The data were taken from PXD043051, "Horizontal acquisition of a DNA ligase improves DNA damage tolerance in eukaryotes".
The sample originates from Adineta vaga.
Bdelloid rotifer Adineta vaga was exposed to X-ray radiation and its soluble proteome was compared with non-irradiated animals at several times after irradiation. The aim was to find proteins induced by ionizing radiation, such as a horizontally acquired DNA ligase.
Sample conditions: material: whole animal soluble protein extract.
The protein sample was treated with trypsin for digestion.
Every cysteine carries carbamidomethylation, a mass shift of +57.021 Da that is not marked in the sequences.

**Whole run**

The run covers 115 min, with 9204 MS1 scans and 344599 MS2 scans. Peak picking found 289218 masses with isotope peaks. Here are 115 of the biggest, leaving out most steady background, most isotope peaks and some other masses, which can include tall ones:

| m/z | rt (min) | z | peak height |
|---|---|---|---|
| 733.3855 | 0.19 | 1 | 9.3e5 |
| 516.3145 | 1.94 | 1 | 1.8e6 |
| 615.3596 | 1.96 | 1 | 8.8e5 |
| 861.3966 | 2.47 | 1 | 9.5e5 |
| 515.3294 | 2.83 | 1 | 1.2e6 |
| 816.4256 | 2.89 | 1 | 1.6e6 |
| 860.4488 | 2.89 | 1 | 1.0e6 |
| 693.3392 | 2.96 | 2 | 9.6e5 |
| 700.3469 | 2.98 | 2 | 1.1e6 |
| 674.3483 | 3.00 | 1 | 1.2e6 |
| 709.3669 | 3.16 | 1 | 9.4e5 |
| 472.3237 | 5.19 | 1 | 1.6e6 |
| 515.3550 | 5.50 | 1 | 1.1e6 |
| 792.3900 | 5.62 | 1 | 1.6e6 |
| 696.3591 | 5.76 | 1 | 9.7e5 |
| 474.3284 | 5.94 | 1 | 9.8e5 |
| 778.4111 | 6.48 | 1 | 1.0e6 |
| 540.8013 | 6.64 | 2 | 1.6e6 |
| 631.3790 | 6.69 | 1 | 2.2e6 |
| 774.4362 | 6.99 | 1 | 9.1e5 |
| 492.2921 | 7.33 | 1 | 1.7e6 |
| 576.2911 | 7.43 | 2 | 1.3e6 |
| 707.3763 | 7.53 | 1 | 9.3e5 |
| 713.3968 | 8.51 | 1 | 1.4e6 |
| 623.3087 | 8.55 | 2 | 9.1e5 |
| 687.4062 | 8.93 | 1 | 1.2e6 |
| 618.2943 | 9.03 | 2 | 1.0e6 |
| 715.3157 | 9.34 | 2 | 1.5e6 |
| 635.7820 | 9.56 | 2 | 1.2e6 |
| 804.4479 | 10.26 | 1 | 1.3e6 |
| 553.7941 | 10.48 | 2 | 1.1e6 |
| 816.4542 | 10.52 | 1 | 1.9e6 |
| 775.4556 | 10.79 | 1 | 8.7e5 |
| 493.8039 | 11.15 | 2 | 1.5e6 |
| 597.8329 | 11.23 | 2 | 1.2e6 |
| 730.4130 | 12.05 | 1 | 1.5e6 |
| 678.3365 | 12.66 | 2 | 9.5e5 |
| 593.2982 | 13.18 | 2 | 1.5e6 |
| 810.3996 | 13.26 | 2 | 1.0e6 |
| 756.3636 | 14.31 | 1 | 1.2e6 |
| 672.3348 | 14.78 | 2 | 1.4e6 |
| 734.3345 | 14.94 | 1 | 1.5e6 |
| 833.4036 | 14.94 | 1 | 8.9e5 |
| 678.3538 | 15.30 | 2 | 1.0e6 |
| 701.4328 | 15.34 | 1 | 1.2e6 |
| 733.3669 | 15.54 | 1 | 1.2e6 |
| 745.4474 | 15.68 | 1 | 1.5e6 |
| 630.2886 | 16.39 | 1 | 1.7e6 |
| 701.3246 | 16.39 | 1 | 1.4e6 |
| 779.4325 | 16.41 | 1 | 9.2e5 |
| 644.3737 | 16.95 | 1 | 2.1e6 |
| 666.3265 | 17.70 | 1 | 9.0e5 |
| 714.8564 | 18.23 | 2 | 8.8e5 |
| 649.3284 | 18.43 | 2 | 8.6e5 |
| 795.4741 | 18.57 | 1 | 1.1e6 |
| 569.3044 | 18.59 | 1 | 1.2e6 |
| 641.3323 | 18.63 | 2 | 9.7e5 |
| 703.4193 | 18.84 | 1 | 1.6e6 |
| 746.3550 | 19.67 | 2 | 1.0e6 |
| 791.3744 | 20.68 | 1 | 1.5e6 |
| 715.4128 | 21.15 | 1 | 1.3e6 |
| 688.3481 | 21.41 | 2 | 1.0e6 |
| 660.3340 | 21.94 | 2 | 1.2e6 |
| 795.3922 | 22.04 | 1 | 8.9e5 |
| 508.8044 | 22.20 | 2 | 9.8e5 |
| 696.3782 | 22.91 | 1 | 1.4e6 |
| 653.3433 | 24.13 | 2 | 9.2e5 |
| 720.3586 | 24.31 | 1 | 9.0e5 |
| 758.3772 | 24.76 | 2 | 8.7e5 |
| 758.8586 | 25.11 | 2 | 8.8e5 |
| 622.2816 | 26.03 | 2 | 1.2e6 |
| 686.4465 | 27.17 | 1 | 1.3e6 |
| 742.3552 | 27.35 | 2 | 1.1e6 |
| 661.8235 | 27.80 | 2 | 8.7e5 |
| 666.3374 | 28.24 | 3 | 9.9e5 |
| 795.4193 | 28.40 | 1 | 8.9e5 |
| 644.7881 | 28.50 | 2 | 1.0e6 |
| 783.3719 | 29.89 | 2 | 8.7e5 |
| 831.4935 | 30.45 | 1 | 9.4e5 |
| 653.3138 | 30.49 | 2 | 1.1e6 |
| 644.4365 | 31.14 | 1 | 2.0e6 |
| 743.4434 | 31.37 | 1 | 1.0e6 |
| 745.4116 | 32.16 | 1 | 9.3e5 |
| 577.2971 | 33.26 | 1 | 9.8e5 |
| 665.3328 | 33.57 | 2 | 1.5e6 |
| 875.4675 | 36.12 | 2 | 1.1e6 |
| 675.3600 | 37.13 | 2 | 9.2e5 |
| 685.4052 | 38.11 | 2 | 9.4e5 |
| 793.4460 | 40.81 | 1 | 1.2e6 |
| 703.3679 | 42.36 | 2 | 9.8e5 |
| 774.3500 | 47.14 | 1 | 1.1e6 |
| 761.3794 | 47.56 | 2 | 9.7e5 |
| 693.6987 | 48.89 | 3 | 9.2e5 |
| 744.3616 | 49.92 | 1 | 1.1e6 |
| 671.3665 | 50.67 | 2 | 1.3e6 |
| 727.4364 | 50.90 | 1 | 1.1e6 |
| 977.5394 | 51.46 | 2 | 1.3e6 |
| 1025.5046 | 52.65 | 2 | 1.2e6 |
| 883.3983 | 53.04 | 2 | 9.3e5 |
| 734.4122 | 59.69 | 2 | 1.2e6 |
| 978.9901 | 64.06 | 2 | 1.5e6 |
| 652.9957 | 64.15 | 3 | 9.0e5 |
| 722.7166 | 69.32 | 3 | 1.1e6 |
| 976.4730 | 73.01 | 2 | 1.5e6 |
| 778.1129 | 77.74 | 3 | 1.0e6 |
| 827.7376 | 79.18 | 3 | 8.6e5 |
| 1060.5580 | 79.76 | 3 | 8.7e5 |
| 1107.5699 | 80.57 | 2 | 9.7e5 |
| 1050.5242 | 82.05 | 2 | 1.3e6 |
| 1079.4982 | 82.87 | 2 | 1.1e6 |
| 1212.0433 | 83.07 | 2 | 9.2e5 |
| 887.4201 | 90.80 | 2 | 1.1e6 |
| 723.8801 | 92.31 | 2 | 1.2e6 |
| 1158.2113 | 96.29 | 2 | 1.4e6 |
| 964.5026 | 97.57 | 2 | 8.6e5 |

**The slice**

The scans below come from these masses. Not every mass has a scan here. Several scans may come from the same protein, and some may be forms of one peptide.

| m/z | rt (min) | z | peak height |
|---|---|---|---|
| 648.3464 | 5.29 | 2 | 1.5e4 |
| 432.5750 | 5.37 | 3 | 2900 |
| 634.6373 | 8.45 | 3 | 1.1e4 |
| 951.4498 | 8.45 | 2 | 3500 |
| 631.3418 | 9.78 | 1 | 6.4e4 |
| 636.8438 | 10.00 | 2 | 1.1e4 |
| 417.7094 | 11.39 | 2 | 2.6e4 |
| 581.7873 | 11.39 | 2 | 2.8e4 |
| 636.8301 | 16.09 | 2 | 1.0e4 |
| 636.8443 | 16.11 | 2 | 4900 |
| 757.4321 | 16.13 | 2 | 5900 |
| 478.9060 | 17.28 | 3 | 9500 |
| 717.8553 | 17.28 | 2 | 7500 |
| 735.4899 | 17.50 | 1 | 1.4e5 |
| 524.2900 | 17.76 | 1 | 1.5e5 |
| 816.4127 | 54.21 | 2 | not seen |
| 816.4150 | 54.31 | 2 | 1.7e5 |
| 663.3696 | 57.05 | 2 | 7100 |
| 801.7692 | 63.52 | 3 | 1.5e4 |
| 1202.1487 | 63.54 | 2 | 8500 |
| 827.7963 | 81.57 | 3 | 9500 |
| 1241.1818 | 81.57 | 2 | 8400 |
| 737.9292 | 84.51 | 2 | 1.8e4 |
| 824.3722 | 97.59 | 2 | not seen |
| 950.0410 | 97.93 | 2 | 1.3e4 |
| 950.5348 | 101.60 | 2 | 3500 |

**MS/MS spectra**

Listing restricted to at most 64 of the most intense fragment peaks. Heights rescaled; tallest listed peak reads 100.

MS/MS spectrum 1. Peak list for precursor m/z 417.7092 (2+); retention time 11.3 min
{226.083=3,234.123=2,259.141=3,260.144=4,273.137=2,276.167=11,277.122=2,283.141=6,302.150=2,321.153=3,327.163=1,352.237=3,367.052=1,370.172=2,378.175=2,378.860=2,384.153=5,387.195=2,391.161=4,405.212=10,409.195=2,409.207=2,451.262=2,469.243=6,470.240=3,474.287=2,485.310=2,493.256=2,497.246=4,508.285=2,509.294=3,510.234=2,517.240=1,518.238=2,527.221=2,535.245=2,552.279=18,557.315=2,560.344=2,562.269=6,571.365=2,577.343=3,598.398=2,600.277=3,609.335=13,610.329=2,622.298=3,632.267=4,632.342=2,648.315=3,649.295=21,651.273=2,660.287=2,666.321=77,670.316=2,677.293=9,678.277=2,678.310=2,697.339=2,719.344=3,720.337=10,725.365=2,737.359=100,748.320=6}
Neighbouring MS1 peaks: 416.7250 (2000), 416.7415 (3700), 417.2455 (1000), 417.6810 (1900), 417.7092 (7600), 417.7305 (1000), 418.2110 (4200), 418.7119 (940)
Shortlist:
1. QD[Dehydrated]TGLYR | very low, 35%
2. anything else | medium, 65%
Peak identities:
- b2, 226.083
- y2-NH3, 321.153
- b4, 384.153
- precursor-NH3²⁺, 409.195
- y3, 451.262
- y4, 508.285
- y5, 609.335
- b6, 660.287

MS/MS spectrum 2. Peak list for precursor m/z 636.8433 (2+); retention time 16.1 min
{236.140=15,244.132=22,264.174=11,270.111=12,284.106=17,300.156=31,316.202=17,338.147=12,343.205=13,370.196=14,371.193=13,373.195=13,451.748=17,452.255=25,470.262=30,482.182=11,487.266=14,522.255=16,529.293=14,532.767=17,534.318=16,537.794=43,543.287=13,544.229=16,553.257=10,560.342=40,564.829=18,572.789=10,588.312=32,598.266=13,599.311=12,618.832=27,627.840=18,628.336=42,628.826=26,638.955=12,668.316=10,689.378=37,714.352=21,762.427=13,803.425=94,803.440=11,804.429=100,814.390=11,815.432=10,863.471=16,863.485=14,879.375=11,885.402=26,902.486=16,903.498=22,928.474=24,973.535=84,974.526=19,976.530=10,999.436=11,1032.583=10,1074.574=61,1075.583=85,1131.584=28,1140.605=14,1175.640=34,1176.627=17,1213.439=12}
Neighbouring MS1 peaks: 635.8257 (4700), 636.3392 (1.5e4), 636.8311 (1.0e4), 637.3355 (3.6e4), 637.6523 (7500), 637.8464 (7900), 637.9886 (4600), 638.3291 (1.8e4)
Shortlist:
1. PTTAVNEGDKLK | high, 99%
Peak identities:
- b3, 300.156
- b4, 371.193
- y8²⁺, 451.748
- b5-H2O, 452.255
- b5, 470.262
- y9²⁺, 487.266
- y10²⁺, 537.794
- y5, 560.342
- y11²⁺, 588.312
- precursor-H2O²⁺, 627.840
- precursor-NH3²⁺, 628.336
- y6, 689.378
- y7, 803.425
- b9, 885.402
- y8, 902.486
- y9, 973.535
- y10, 1074.574
- y11, 1175.640

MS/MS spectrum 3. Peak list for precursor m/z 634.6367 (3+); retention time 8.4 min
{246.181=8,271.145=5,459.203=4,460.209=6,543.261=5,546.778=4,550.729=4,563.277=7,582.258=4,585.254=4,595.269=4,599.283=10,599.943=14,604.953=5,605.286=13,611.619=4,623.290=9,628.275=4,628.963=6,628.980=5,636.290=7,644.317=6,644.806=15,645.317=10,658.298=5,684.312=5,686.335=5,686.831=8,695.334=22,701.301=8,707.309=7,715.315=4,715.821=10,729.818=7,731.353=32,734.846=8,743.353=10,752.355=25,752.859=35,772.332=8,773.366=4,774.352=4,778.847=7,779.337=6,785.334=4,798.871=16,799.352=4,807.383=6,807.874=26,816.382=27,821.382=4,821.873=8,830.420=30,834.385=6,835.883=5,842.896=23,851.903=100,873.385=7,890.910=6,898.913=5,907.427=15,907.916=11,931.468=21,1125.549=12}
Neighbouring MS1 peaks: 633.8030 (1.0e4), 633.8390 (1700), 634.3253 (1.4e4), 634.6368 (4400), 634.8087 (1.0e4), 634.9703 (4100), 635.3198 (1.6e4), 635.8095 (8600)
Shortlist:
1. AQAQNTYGHTVSTCHVK | high, 99%
Peak identities:
- y2, 246.181
- b3, 271.145
- internal TYGH, 459.203
- y10²⁺, 563.277
- precursor-NH3³⁺, 628.963
- y11-NH3²⁺, 636.290
- y5, 644.317
- y11²⁺, 644.806
- y12-H2O²⁺, 686.335
- y12²⁺, 695.334
- y6, 731.353
- y13-H2O²⁺, 743.353
- y13²⁺, 752.355
- y13²⁺ M+1, 752.859
- y14-H2O²⁺, 807.383
- y14-NH3²⁺, 807.874
- y14²⁺, 816.382
- y7, 830.420
- b8, 834.385
- y15-H2O²⁺, 842.896
- y15²⁺, 851.903
- y16-NH3²⁺, 907.427
- y8, 931.468
- y10, 1125.549

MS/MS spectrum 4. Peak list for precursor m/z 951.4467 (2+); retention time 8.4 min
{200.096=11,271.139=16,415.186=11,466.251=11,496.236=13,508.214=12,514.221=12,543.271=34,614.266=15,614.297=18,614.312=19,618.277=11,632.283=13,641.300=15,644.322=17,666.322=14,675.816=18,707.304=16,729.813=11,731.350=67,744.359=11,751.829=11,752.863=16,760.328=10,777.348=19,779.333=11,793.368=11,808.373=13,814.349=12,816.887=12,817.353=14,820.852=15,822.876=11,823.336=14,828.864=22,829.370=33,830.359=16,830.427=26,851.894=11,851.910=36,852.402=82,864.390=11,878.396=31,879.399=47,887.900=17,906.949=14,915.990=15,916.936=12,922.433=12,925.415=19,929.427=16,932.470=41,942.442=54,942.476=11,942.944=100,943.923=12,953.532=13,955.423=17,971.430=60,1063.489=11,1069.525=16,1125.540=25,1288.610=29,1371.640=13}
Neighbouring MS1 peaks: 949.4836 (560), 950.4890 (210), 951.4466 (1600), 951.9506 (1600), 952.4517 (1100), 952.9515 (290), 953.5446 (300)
The same neutral mass as scan 3, in a different charge state and at about the same time. Recurring here: that scan's b3, y5, y6, y7, y10 and y15²⁺.
Shortlist:
1. AQAQNTYGHTVSTCHVK | high, 99%
Peak identities:
- b3, 271.139
- y4, 543.271
- b6, 614.297
- y5, 644.322
- y6, 731.350
- b14-NH3²⁺, 751.829
- b14²⁺, 760.328
- b7, 777.348
- b8-NH3, 817.353
- b15²⁺, 828.864
- b15²⁺ M+1, 829.370
- y7, 830.427
- y15²⁺, 851.894
- b16²⁺, 878.396
- precursor-H2O²⁺, 942.442
- precursor-NH3²⁺, 942.944
- b9, 971.430
- y10, 1125.540
- y11, 1288.610
- y12-H2O, 1371.640

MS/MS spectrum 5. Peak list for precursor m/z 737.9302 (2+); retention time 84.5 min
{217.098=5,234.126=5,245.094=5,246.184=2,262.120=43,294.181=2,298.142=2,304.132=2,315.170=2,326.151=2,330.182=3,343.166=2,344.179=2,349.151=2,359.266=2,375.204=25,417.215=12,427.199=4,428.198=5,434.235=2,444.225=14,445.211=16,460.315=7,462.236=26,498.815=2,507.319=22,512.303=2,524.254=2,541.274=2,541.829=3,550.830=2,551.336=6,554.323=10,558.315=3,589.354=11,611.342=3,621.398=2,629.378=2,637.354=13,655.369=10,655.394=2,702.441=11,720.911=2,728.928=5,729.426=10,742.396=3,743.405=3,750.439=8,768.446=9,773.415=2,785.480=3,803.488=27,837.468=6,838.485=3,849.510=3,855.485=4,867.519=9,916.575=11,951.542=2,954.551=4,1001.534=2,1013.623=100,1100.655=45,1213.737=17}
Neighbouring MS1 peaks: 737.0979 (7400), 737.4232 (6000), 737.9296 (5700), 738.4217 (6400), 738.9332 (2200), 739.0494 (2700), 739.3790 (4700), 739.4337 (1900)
Shortlist:
1. FNLSPTTLEIIVK | fairly high, 90%
2. FNLSPTLTEIIVK | very low, 5%
Peak identities, assuming the first:
- a2, 234.126
- b2-NH3, 245.094
- y2, 246.184
- b2, 262.120
- internal NLS, 315.170
- y3, 359.266
- b3, 375.204
- b4-H2O, 444.225
- b4-NH3, 445.211
- b4, 462.236
- y9²⁺, 507.319
- b5-H2O, 541.274
- y10-H2O²⁺, 541.829
- y10²⁺, 550.830
- internal PTTLEI, 655.369
- y12-H2O²⁺, 655.394
- precursor-H2O²⁺, 728.928
- precursor-NH3²⁺, 729.426
- y8, 916.575
- y9, 1013.623
- y10, 1100.655
- y11, 1213.737

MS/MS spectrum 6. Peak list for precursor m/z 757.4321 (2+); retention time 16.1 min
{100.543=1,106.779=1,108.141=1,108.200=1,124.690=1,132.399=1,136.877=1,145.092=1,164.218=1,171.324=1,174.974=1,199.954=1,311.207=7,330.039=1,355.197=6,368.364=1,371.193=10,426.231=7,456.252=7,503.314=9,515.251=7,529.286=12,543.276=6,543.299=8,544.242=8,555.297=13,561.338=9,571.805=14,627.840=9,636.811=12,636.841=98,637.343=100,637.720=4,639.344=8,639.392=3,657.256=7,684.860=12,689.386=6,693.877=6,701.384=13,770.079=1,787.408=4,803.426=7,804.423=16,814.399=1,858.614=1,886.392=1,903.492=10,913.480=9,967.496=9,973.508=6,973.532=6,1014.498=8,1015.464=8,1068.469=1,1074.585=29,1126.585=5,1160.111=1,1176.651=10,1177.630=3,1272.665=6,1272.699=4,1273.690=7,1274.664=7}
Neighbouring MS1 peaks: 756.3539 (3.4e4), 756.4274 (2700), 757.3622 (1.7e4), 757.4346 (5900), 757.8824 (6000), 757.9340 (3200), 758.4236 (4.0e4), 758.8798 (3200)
Relative to scan 2, the neutral mass is about 241.18 Da heavier. The peaks in common include scan 2's y6, y7, y9 and y10. Moved by the same mass: scan 2's b9 to 1126.585 (b11 here).
Shortlist:
1. LKPTTAVNEGDKLK | high, 98%
Peak identities:
- internal PTTA, 371.193
- y4, 503.314
- y10-NH3²⁺, 529.286
- b12²⁺, 627.840
- y12²⁺, 636.841
- y12²⁺ M+1, 637.343
- y6, 689.386
- y7, 803.426
- y9, 973.532
- y10, 1074.585
- b11, 1126.585
- y12, 1272.665

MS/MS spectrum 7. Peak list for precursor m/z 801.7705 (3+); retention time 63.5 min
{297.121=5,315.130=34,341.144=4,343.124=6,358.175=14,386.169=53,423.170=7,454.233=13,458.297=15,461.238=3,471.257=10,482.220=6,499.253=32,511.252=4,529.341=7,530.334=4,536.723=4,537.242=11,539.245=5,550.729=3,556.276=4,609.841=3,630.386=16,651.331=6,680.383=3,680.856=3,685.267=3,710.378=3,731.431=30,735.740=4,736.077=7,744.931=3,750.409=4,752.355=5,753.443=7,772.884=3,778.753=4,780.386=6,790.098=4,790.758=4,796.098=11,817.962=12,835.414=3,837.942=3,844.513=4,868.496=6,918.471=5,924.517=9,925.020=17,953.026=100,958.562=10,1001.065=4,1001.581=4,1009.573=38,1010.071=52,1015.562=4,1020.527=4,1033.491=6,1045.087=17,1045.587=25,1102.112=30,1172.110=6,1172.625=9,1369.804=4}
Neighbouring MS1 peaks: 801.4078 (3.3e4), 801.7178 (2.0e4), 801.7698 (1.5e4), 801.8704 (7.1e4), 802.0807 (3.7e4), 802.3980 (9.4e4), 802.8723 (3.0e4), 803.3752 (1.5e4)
Shortlist:
1. AENAIGNVEHPVTLNITTAPTLK | high, 99%
Peak identities:
- b3-H2O, 297.121
- b3, 315.130
- a4, 358.175
- b4, 386.169
- y4, 458.297
- a5, 471.257
- b5-NH3, 482.220
- b5, 499.253
- y5, 529.341
- b6-NH3, 539.245
- b6, 556.276
- y6, 630.386
- y7, 731.431
- y14-NH3²⁺, 744.931
- b8-NH3, 752.355
- y14²⁺, 753.443
- b15²⁺, 780.386
- precursor-NH3³⁺, 796.098
- y15²⁺, 817.962
- y8, 844.513
- y17²⁺, 924.517
- y17²⁺ M+1, 925.020
- y18²⁺, 953.026
- y9, 958.562
- y19-NH3²⁺, 1001.065
- y19²⁺, 1009.573
- y19²⁺ M+1, 1010.071
- y20²⁺, 1045.087
- y20²⁺ M+1, 1045.587
- y21²⁺, 1102.112

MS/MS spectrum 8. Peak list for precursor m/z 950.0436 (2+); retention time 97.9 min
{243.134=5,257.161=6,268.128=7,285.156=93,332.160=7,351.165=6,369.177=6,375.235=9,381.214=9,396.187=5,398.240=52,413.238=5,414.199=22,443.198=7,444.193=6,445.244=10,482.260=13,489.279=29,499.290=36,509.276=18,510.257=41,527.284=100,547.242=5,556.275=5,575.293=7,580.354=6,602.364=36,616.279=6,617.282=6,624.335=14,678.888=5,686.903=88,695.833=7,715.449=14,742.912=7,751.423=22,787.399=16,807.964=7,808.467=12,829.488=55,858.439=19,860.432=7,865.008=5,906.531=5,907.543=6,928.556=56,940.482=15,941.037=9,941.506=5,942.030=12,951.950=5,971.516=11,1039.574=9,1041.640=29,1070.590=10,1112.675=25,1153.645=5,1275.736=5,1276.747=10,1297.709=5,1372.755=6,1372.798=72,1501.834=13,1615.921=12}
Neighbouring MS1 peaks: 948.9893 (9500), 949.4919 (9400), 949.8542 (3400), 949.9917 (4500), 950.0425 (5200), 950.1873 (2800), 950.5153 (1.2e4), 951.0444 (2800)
Shortlist:
1. NGIIEPYALVNILNSLR | high, 99%
Peak identities:
- internal IE, 243.134
- a3, 257.161
- b3-NH3, 268.128
- b3, 285.156
- internal PYA, 332.160
- y3, 375.235
- b4-NH3, 381.214
- b4, 398.240
- internal GIIE, 413.238
- internal PYAL, 445.244
- y4, 489.279
- a5, 499.290
- b5-H2O, 509.276
- b5-NH3, 510.257
- b5, 527.284
- y5, 602.364
- b6, 624.335
- y12²⁺, 686.903
- y6, 715.449
- y13-NH3²⁺, 742.912
- y13²⁺, 751.423
- b7, 787.399
- y14²⁺, 807.964
- y14²⁺ M+1, 808.467
- y7, 829.488
- b8, 858.439
- y8, 928.556
- precursor-H2O²⁺, 941.037
- b9, 971.516
- y9, 1041.640
- b10, 1070.590
- y10, 1112.675
- y11, 1275.736
- b12, 1297.709
- y12, 1372.798
- y13, 1501.834

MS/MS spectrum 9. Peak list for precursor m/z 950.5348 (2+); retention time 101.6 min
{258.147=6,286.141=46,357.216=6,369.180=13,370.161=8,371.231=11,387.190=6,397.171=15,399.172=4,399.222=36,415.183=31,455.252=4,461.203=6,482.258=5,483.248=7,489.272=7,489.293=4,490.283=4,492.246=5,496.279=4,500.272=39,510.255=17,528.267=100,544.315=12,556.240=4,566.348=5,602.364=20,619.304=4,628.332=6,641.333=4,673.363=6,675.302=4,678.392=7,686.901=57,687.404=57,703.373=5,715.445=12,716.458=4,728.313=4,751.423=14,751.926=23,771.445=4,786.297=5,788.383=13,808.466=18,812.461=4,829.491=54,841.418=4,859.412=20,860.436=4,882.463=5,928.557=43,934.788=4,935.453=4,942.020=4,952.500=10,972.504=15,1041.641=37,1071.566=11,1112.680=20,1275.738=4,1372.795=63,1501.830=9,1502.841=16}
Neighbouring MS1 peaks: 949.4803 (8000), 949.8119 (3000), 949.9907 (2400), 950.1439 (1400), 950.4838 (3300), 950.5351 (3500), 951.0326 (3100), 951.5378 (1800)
Against scan 8, the neutral mass is about 0.98 Da heavier. Recurring here: scan 8's y8, y9, y10, y11, y12, y12²⁺, y13 and y13²⁺. Shifted by that mass: scan 8's b3 to 286.141, b4 to 399.222, b5 to 528.267, b7 to 788.383, b8 to 859.412.
Shortlist:
1. N[Deamidated]GIIEPYALVNILNSLR | fairly high, 95%
Peak identities:
- a3, 258.147
- b3, 286.141
- a4, 371.231
- b4, 399.222
- internal EPYA, 461.203
- y4, 489.272
- a5, 500.272
- b5-H2O, 510.255
- b5, 528.267
- internal PYALV, 544.315
- y5, 602.364
- y12-NH3²⁺, 678.392
- y12²⁺, 686.901
- y12²⁺ M+1, 687.404
- y6, 715.445
- y13²⁺, 751.423
- y13²⁺ M+1, 751.926
- b7, 788.383
- y7-NH3, 812.461
- y7, 829.491
- b8-H2O, 841.418
- b8, 859.412
- y8, 928.557
- precursor-NH3²⁺, 942.020
- b9, 972.504
- y9, 1041.641
- b10, 1071.566
- y10, 1112.680
- y11, 1275.738
- y12, 1372.795
- y13, 1501.830
- y13 M+1, 1502.841

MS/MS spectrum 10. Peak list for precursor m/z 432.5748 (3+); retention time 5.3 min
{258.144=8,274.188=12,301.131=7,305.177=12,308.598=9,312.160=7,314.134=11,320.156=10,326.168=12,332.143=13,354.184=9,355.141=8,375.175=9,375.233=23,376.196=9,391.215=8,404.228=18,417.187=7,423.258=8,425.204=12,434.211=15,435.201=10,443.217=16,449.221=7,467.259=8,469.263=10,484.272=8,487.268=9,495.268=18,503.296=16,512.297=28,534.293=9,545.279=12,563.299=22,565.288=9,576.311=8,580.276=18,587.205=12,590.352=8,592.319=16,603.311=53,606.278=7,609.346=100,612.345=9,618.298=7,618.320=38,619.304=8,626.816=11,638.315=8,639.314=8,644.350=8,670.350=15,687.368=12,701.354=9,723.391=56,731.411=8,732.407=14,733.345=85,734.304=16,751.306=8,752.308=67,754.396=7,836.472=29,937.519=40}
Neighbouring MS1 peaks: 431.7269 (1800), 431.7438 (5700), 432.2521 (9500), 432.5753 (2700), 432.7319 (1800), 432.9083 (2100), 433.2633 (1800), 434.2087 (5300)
Shortlist:
1. KTETLNPHTVR | high, 99%
Peak identities:
- y2, 274.188
- y5²⁺, 305.177
- internal TET-H2O, 314.134
- internal TET, 332.143
- y3, 375.233
- b4-NH3, 443.217
- y8²⁺, 469.263
- y4-NH3, 495.268
- y4, 512.297
- y5-NH3, 592.319
- y5, 609.346
- b6, 687.368
- y6, 723.391
- y7, 836.472
- y8, 937.519

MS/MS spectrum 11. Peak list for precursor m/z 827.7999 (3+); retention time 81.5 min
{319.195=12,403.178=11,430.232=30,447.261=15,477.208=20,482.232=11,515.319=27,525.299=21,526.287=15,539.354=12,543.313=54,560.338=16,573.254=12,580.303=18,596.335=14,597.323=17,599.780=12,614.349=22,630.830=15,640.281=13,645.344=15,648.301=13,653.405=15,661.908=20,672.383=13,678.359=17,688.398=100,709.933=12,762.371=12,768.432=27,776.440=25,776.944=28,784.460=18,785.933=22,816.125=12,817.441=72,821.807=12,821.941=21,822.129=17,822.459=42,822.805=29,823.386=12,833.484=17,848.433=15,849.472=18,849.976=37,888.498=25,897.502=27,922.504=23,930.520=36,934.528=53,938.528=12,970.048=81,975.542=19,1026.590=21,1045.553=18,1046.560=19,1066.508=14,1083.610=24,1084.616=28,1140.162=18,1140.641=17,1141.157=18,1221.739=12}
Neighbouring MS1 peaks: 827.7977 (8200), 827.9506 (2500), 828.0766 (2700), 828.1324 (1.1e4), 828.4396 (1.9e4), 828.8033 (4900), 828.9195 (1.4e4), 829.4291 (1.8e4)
Shortlist:
1. TTLNIAGIKPLVTNDLEGALQATK | high, 99%
Peak identities:
- y3, 319.195
- b4, 430.232
- y4, 447.261
- a5, 515.319
- b5-H2O, 525.299
- b5-NH3, 526.287
- b5, 543.313
- y5, 560.338
- y11²⁺, 580.303
- b6-H2O, 596.335
- b6-NH3, 597.323
- b6, 614.349
- y12²⁺, 630.830
- b13-NH3²⁺, 653.405
- b13²⁺, 661.908
- y7, 688.398
- b14-H2O²⁺, 709.933
- b15²⁺, 776.440
- b15²⁺ M+1, 776.944
- b8, 784.460
- y8, 817.441
- precursor-H2O³⁺, 821.807
- precursor-NH3³⁺, 822.129
- precursor-NH3³⁺ M+1, 822.459
- y16²⁺, 849.472
- b17-H2O²⁺, 888.498
- b17²⁺, 897.502
- y9, 930.520
- y18²⁺, 934.528
- y19²⁺, 970.048
- y20²⁺, 1026.590
- y10, 1045.553
- y10 M+1, 1046.560
- y21²⁺, 1083.610
- y22²⁺, 1140.162
- b12, 1221.739

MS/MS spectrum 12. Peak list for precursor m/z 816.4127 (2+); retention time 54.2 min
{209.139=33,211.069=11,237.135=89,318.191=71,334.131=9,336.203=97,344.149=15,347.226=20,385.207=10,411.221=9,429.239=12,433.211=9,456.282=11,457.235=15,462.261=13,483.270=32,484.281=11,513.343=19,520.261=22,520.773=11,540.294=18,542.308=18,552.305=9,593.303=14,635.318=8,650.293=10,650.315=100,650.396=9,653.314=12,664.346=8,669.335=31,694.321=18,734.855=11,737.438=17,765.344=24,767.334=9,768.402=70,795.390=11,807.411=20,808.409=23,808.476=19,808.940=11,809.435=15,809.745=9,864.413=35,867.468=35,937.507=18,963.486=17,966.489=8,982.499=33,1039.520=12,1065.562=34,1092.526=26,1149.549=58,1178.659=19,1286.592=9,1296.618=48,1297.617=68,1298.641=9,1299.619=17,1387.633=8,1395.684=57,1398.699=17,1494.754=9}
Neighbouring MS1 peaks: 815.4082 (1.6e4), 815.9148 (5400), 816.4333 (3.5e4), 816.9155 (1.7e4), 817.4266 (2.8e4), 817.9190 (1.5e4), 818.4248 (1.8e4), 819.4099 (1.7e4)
Shortlist:
1. HVVFGEVVDGMDTVK | medium, 75%
2. anything else | very low, 25%
Peak identities:
- a2, 209.139
- b2, 237.135
- b3-H2O, 318.191
- b3, 336.203
- y3, 347.226
- internal GEVV, 385.207
- internal VFGE, 433.211
- y4, 462.261
- b4, 483.270
- b10²⁺, 520.261
- b5, 540.294
- y5, 593.303
- y6, 650.315
- b6, 669.335
- y7, 765.344
- b7, 768.402
- precursor-H2O²⁺, 807.411
- y8, 864.413
- b8, 867.468
- y9, 963.486
- b9, 982.499
- b10, 1039.520
- y10, 1092.526
- y11, 1149.549
- y12, 1296.618
- y12 M+1, 1297.617
- y13, 1395.684
- y14, 1494.754

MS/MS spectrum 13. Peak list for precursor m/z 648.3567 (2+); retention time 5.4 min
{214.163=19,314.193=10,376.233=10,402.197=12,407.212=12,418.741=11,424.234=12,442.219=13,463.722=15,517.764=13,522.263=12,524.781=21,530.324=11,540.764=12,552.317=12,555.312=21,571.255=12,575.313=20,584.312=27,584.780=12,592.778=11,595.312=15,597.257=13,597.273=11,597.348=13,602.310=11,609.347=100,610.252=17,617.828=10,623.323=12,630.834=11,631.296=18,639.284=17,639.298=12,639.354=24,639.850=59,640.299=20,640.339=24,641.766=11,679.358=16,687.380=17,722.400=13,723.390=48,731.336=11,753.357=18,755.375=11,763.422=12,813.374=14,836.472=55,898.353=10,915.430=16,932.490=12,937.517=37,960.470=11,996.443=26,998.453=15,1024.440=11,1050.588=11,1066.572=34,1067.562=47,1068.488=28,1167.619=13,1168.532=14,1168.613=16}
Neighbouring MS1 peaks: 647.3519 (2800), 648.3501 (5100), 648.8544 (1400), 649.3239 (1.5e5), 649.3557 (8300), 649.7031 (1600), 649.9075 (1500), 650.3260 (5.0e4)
Same neutral mass as scan 10, at another charge and at about the same time. Recurring here: that scan's b6, y5, y6, y7 and y8.
Shortlist:
1. KTETLNPHTVR | high, 99%
Peak identities:
- y7²⁺, 418.741
- y9-H2O²⁺, 524.781
- b5-H2O, 555.312
- y10-H2O²⁺, 575.313
- y10²⁺, 584.312
- y5, 609.347
- precursor-H2O²⁺, 639.354
- precursor-NH3²⁺, 639.850
- b6, 687.380
- y6, 723.390
- y7, 836.472
- y8, 937.517
- y9, 1066.572
- y10, 1167.619
- y10 M+1, 1168.613

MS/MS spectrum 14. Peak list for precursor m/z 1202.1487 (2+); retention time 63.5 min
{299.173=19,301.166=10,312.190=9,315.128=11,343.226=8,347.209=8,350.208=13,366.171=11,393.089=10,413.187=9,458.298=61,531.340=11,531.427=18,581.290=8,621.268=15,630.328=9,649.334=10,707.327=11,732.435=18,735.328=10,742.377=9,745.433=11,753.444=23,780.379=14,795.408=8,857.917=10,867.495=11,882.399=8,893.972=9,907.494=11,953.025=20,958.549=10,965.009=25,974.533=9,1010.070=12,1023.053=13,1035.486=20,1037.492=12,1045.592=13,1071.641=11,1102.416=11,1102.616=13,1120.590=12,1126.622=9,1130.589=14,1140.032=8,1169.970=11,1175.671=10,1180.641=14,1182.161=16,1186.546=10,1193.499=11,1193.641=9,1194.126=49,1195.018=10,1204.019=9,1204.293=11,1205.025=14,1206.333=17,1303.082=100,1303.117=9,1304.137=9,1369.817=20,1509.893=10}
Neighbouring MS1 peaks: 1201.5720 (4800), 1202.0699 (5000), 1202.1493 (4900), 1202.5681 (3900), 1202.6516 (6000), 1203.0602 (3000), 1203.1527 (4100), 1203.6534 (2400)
The same neutral mass as scan 7, at another charge and at about the same time. Recurring here: scan 7's b3, y4, y9, y14²⁺ and y18²⁺.
Shortlist:
1. AENAIGNVEHPVTLNITTAPTLK | fairly high, 90%
Peak identities:
- internal NAI, 299.173
- internal PTL, 312.190
- b3, 315.128
- y4, 458.298
- y14²⁺, 753.444
- y16²⁺, 867.495
- y18²⁺, 953.025
- y9, 958.549
- b10, 1035.486
- y10, 1071.641
- b22-NH3²⁺, 1120.590
- precursor-NH3²⁺, 1193.641

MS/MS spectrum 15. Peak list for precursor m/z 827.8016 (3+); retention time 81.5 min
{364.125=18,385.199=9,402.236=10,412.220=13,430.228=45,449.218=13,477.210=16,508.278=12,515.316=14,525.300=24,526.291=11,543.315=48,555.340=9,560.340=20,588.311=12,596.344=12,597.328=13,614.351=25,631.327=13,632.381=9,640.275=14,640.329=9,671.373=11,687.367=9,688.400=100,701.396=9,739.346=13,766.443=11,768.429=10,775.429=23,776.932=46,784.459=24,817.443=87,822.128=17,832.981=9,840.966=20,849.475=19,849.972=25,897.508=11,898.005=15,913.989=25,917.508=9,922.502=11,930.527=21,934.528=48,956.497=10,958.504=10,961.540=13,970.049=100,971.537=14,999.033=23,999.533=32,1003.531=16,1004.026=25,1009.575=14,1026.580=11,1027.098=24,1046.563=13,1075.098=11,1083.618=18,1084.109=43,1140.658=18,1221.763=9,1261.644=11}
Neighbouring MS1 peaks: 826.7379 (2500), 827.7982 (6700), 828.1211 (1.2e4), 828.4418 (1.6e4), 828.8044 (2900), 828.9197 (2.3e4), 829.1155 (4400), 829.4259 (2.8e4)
Same precursor as scan 11 and at about the same time. Shared peaks include that scan's y7, y8, y9, y16²⁺, y18²⁺, y19²⁺, y20²⁺ and y21²⁺.
Shortlist:
1. TTLNIAGIKPLVTNDLEGALQATK | fairly high, 90%
Peak identities:
- a4, 402.236
- b4-H2O, 412.220
- b4, 430.228
- a5, 515.316
- b5-H2O, 525.300
- b5-NH3, 526.291
- b5, 543.315
- y5, 560.340
- b6-H2O, 596.344
- b6-NH3, 597.328
- b6, 614.351
- internal PLVTND, 640.329
- b7, 671.373
- y7, 688.400
- b8-H2O, 766.443
- b8, 784.459
- y8, 817.443
- precursor-NH3³⁺, 822.128
- b16²⁺, 832.981
- y16-NH3²⁺, 840.966
- y16²⁺, 849.475
- y16²⁺ M+1, 849.972
- b17²⁺, 897.508
- b17²⁺ M+1, 898.005
- b18-NH3²⁺, 917.508
- y9, 930.527
- y18²⁺, 934.528
- b19²⁺, 961.540
- y19²⁺, 970.049
- y20²⁺, 1026.580
- y21-NH3²⁺, 1075.098
- y21²⁺, 1083.618
- b12, 1221.763

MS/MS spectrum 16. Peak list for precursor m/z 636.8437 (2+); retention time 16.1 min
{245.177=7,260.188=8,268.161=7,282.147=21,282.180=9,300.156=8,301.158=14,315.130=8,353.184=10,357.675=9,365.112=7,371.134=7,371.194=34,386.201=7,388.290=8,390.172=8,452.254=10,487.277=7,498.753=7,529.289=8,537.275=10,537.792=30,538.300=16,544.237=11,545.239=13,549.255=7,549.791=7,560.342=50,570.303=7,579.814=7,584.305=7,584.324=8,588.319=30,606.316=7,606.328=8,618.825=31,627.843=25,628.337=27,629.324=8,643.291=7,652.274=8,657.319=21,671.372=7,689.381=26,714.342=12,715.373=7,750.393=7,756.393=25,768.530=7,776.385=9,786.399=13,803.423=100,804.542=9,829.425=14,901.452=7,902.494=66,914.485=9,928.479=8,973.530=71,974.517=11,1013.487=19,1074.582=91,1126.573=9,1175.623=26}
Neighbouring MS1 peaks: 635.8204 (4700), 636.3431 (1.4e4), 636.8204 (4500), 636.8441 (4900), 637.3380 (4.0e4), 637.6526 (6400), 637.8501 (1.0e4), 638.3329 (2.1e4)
The same precursor as scan 2 and at about the same time. Recurring here: that scan's y7, y8, y9, y9²⁺, y10, y10²⁺, y11 and y11²⁺.
Shortlist:
1. PTTAVNEGDKLK | high, 99%
Peak identities:
- b3-H2O, 282.147
- b3, 300.156
- b4-H2O, 353.184
- b4, 371.194
- internal TAVN, 386.201
- y3, 388.290
- b5-H2O, 452.254
- y9²⁺, 487.277
- y10-NH3²⁺, 529.289
- y10²⁺, 537.792
- y5, 560.342
- y11-NH3²⁺, 579.814
- b6, 584.305
- y11²⁺, 588.319
- precursor-H2O²⁺, 627.843
- precursor-NH3²⁺, 628.337
- y6-H2O, 671.372
- y6, 689.381
- y7-NH3, 786.399
- y7, 803.423
- y8, 902.494
- y9, 973.530
- b10, 1013.487
- y10, 1074.582
- b11, 1126.573
- y11, 1175.623

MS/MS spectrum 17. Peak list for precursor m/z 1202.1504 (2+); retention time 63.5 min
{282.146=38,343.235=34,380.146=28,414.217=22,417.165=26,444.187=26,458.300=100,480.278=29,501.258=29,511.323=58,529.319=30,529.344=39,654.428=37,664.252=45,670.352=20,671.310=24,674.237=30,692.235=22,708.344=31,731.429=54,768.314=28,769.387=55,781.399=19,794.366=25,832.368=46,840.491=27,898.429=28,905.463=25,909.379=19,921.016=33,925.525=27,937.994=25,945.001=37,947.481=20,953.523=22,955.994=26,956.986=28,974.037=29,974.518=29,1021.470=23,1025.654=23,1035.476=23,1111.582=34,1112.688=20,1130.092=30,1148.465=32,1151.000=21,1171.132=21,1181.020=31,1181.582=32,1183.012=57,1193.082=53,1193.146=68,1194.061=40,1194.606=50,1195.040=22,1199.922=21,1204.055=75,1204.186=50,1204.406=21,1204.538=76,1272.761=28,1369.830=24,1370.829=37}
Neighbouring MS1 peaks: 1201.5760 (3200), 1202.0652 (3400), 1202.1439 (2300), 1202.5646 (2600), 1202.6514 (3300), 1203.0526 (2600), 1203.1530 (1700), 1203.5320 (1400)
The same neutral mass as scan 7, in a different charge state and at about the same time. The peaks in common include scan 7's y4, y5 and y7.
Shortlist:
1. AENAIGNVEHPVTLNITTAPTLK | fairly high, 90%
Peak identities:
- y3-H2O, 343.235
- y4, 458.300
- y5-H2O, 511.323
- y5, 529.344
- y7, 731.429
- b8, 769.387
- b9, 898.429
- b18²⁺, 937.994
- b10, 1035.476
- precursor-H2O²⁺, 1193.146

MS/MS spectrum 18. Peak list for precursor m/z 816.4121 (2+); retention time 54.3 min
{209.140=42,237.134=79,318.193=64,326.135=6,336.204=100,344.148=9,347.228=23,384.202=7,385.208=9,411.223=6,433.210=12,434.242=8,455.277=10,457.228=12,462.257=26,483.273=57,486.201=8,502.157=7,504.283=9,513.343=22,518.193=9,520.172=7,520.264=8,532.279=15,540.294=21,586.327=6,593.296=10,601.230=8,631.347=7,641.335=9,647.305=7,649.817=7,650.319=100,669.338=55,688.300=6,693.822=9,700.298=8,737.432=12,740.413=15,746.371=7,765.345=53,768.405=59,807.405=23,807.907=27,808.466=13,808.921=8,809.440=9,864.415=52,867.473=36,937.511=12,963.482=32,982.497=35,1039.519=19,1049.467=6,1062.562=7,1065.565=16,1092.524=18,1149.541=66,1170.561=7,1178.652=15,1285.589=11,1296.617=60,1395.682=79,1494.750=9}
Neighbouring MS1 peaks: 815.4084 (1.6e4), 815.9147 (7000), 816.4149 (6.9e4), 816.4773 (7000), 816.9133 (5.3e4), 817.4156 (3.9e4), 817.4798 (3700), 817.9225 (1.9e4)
Shortlist:
1. HVVFGEVVDGMDTVK | medium, 75%
2. anything else | very low, 25%
Peak identities:
- a2, 209.140
- b2, 237.134
- b3-H2O, 318.193
- b3, 336.204
- y3, 347.228
- internal GEVV, 385.208
- internal VFGE, 433.210
- b8²⁺, 434.242
- a4, 455.277
- y4, 462.257
- b4, 483.273
- b10²⁺, 520.264
- b5, 540.294
- y5, 593.296
- y6, 650.319
- b6, 669.338
- b13²⁺, 693.822
- a7, 740.413
- y7, 765.345
- b7, 768.405
- precursor-H2O²⁺, 807.405
- precursor-H2O²⁺ M+1, 807.907
- y8, 864.415
- b8, 867.473
- y9, 963.482
- b9, 982.497
- b10, 1039.519
- y10, 1092.524
- y11, 1149.541
- b11, 1170.561
- b12, 1285.589
- y12, 1296.617
- y13, 1395.682
- y14, 1494.750

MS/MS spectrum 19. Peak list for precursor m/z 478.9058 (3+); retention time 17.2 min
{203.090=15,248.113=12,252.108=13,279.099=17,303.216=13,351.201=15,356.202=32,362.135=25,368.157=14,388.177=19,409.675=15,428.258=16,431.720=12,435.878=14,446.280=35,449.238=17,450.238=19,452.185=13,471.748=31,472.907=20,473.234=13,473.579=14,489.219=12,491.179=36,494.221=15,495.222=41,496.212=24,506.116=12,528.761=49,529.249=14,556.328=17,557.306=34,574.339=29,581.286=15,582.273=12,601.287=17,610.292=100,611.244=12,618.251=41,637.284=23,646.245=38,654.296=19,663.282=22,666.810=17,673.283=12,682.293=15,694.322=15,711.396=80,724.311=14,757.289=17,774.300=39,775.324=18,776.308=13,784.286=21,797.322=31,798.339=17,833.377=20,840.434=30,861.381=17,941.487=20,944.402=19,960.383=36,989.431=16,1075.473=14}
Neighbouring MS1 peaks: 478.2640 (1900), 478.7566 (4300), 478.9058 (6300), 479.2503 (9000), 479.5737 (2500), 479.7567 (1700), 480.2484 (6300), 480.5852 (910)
Shortlist:
1. SKYDTEHQWIK | high, 99%
Peak identities:
- a3, 351.201
- y5²⁺, 356.202
- internal TEH, 368.157
- y3, 446.280
- precursor-H2O³⁺, 472.907
- precursor-NH3³⁺, 473.234
- b4, 494.221
- b8²⁺, 495.222
- internal TEHQ, 496.212
- y8²⁺, 528.761
- y4-H2O, 556.328
- y4-NH3, 557.306
- y4, 574.339
- y9-H2O²⁺, 601.287
- y9²⁺, 610.292
- y5, 711.396
- b6, 724.311
- a7, 833.377
- y6, 840.434
- b7, 861.381
- y7, 941.487
- b8, 989.431

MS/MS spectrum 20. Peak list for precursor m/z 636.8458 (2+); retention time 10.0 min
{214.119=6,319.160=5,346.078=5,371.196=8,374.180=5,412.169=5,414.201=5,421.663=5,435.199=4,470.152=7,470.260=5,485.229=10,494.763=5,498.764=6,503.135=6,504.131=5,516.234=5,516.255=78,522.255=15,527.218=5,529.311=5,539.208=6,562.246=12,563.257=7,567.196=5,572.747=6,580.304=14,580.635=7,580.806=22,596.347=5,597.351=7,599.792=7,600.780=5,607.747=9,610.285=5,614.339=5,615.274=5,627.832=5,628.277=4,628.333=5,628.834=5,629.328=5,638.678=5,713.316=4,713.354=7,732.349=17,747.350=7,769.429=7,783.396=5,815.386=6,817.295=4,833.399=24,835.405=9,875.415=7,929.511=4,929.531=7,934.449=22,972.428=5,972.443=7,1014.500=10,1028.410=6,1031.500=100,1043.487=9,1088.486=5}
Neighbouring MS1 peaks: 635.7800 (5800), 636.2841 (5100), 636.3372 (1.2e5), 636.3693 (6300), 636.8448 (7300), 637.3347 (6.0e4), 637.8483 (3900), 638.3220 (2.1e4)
Against scan 6, the neutral mass is about 241.17 Da lighter. Moved by the same mass, divided by the ion's charge: that scan's y7 to 562.246 (y5 here), y9 to 732.349 (y7 here), y10 to 833.399 (y8 here), y12 to 1031.500 (y10 here), y12²⁺ to 516.255 (y10²⁺ here).
Shortlist:
1. LKPTTAVNEGDK | high, 99%
Peak identities:
- internal VN, 214.119
- y3, 319.160
- internal PTTA, 371.196
- internal AVNE, 414.201
- internal PTTAV, 470.260
- y10²⁺, 516.255
- y5, 562.246
- y11²⁺, 580.304
- precursor-H2O²⁺, 627.832
- precursor-NH3²⁺, 628.333
- precursor-NH3²⁺ M+1, 628.834
- y7, 732.349
- y8-H2O, 815.386
- y8, 833.399
- y9, 934.449
- y10, 1031.500

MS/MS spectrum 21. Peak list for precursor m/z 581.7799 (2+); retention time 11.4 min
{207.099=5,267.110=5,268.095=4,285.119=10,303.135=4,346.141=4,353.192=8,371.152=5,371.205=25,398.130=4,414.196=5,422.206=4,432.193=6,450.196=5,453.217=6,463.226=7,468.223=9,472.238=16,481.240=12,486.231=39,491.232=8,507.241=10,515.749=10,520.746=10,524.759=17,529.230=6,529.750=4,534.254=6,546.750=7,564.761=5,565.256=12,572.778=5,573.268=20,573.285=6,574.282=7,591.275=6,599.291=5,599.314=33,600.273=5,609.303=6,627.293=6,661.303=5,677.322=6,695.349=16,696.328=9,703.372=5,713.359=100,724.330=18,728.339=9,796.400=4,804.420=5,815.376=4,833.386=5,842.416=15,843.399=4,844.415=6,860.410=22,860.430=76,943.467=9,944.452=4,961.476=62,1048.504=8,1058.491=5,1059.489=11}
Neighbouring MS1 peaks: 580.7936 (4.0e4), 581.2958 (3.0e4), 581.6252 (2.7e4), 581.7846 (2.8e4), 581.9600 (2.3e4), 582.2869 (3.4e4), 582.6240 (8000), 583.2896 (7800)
Shortlist:
1. NSTFNIDHSK | high, 99%
Peak identities:
- b3-H2O, 285.119
- b3, 303.135
- y3-H2O, 353.192
- y3, 371.205
- y7-NH3²⁺, 422.206
- b4-H2O, 432.193
- b4, 450.196
- y4-H2O, 468.223
- y8-H2O²⁺, 472.238
- y8²⁺, 481.240
- y4, 486.231
- y9-H2O²⁺, 515.749
- y9²⁺, 524.759
- precursor-H2O²⁺, 572.778
- precursor-NH3²⁺, 573.268
- precursor-H2O²⁺ M+1, 573.285
- y5, 599.314
- b6, 677.322
- y6-H2O, 695.349
- y6-NH3, 696.328
- y6, 713.359
- y7-H2O, 842.416
- y7-NH3, 843.399
- y7, 860.430
- y8-H2O, 943.467
- y8-NH3, 944.452
- y8, 961.476
- y9, 1048.504

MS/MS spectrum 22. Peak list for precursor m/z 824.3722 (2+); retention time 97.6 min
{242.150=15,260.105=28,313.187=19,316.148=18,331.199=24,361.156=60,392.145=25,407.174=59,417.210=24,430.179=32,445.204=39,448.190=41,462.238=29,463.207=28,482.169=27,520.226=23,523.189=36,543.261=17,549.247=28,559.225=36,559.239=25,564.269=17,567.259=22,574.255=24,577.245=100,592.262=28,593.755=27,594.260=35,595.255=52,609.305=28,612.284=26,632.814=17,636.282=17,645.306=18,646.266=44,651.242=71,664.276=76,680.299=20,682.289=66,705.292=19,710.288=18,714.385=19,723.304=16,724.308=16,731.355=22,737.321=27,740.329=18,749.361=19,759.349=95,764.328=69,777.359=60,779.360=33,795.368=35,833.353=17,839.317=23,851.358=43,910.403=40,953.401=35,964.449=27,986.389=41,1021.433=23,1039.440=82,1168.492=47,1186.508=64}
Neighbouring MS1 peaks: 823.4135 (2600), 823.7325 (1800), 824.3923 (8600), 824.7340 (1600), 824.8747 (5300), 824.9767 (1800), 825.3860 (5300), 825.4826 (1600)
Shortlist:
1. SICSFSIDEFMQLA | high, 99%
Peak identities:
- internal QL, 242.150
- internal MQ, 260.105
- y3-H2O, 313.187
- internal SID, 316.148
- y3, 331.199
- b3, 361.156
- internal DEF, 392.145
- internal FMQ, 407.174
- b4-H2O, 430.179
- y4-NH3, 445.204
- b4, 448.190
- y4, 462.238
- internal CSFS, 482.169
- internal DEFM, 523.189
- a5, 567.259
- b5-H2O, 577.245
- b5, 595.255
- y5, 609.305
- b6-H2O, 664.276
- b6, 682.289
- b7-H2O, 777.359
- b7, 795.368
- b8, 910.403
- b9-H2O, 1021.433
- b9, 1039.440
- b10-H2O, 1168.492
- b10, 1186.508

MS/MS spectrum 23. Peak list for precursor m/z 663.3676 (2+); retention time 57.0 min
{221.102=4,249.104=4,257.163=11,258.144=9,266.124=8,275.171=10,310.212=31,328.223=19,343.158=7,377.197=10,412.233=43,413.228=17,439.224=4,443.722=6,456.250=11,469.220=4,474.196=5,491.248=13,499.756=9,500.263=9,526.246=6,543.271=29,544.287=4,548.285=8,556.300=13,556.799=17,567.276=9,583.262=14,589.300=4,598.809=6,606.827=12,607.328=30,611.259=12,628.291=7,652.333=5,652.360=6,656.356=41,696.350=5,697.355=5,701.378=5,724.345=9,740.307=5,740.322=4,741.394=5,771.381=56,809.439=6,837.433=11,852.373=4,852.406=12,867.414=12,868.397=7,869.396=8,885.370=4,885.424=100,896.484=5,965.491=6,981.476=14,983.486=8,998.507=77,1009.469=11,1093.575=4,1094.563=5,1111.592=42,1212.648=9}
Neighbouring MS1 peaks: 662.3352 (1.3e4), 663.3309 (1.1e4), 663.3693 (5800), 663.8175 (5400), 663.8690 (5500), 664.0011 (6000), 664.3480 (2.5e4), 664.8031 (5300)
Shortlist:
1. LTLLNDLMHQK | high, 99%
Peak identities:
- y2-H2O, 257.163
- y2-NH3, 258.144
- internal HQ, 266.124
- y2, 275.171
- b3-H2O, 310.212
- b3, 328.223
- y3, 412.233
- y8-NH3²⁺, 491.248
- y8²⁺, 499.756
- y8²⁺ M+1, 500.263
- y4-NH3, 526.246
- y4, 543.271
- y9²⁺, 556.300
- y9²⁺ M+1, 556.799
- y10²⁺, 606.827
- y5, 656.356
- y6, 771.381
- y7-H2O, 867.414
- y7-NH3, 868.397
- y7-NH3 M+1, 869.396
- y7, 885.424
- b8-H2O, 896.484
- y8-NH3, 981.476
- y8, 998.507
- y9-H2O, 1093.575
- y9-NH3, 1094.563
- y9, 1111.592
- y10, 1212.648

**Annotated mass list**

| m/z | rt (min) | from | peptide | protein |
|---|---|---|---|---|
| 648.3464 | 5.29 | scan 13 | KTETLNPHTVR | Ig-like domain-containing protein (A0A815Q749) |
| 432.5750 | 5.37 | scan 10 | KTETLNPHTVR | Ig-like domain-containing protein (A0A815Q749) |
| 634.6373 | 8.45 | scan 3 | AQAQNTYGHTVSTCHVK | Ig-like domain-containing protein (A0A815Q749) |
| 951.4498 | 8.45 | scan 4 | AQAQNTYGHTVSTCHVK | Ig-like domain-containing protein (A0A815Q749) |
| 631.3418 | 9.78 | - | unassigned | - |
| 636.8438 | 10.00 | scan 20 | LKPTTAVNEGDK | Ig-like domain-containing protein (A0A815Q749) |
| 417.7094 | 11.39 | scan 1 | QD[Dehydrated]TGLYR (only a guess) | a variant or close relative of Ig-like domain-containing protein (A0A815Q749), if the peptide is right |
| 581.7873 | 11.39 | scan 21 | NSTFNIDHSK | EF-hand domain-containing protein (A0A815C398) |
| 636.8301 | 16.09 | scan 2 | PTTAVNEGDKLK | Ig-like domain-containing protein (A0A815Q749) |
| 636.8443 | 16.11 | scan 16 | PTTAVNEGDKLK | Ig-like domain-containing protein (A0A815Q749) |
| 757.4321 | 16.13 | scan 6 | LKPTTAVNEGDKLK | Ig-like domain-containing protein (A0A815Q749) |
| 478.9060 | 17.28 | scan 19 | SKYDTEHQWIK | Ig-like domain-containing protein (A0A815Q749) |
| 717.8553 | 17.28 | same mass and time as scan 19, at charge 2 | SKYDTEHQWIK | Ig-like domain-containing protein (A0A815Q749) |
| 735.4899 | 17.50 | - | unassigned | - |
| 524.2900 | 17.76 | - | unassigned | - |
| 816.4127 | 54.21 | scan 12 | HVVFGEVVDGMDTVK (uncertain) | - |
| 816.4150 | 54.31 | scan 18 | HVVFGEVVDGMDTVK (uncertain) | - |
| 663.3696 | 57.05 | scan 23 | LTLLNDLMHQK | EF-hand domain-containing protein (A0A815C398) |
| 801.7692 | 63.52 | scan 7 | AENAIGNVEHPVTLNITTAPTLK | a variant or close relative of Ig-like domain-containing protein (A0A815Q749) |
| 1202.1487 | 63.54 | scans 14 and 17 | AENAIGNVEHPVTLNITTAPTLK | a variant or close relative of Ig-like domain-containing protein (A0A815Q749) |
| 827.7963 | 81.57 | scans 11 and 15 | TTLNIAGIKPLVTNDLEGALQATK | a variant or close relative of Ig-like domain-containing protein (A0A815Q749) |
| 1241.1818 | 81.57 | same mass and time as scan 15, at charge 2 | TTLNIAGIKPLVTNDLEGALQATK | a variant or close relative of Ig-like domain-containing protein (A0A815Q749) |
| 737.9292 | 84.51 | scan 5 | FNLSPTTLEIIVK | a variant or close relative of EF-hand domain-containing protein (A0A815C398) |
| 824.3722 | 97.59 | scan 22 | SICSFSIDEFMQLA | EF-hand domain-containing protein (A0A815C398) |
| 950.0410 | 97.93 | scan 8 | NGIIEPYALVNILNSLR | EF-hand domain-containing protein (A0A815C398) |
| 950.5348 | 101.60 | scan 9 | N[Deamidated]GIIEPYALVNILNSLR | EF-hand domain-containing protein (A0A815C398) |

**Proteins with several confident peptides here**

- Scans 2, 3, 4, 6, 7, 10, 11, 13, 14, 15, 16, 17, 19 and 20: 8 peptides of Ig-like domain-containing protein (EDS130_LOCUS40038, A0A815Q749, Adineta ricciae) or of its close relatives. Scan 1 may belong here too.
- Scans 5, 8, 9, 21, 22 and 23: 5 peptides of EF-hand domain-containing protein (EDS130_LOCUS21248, A0A815C398, Adineta ricciae) or of its close relatives.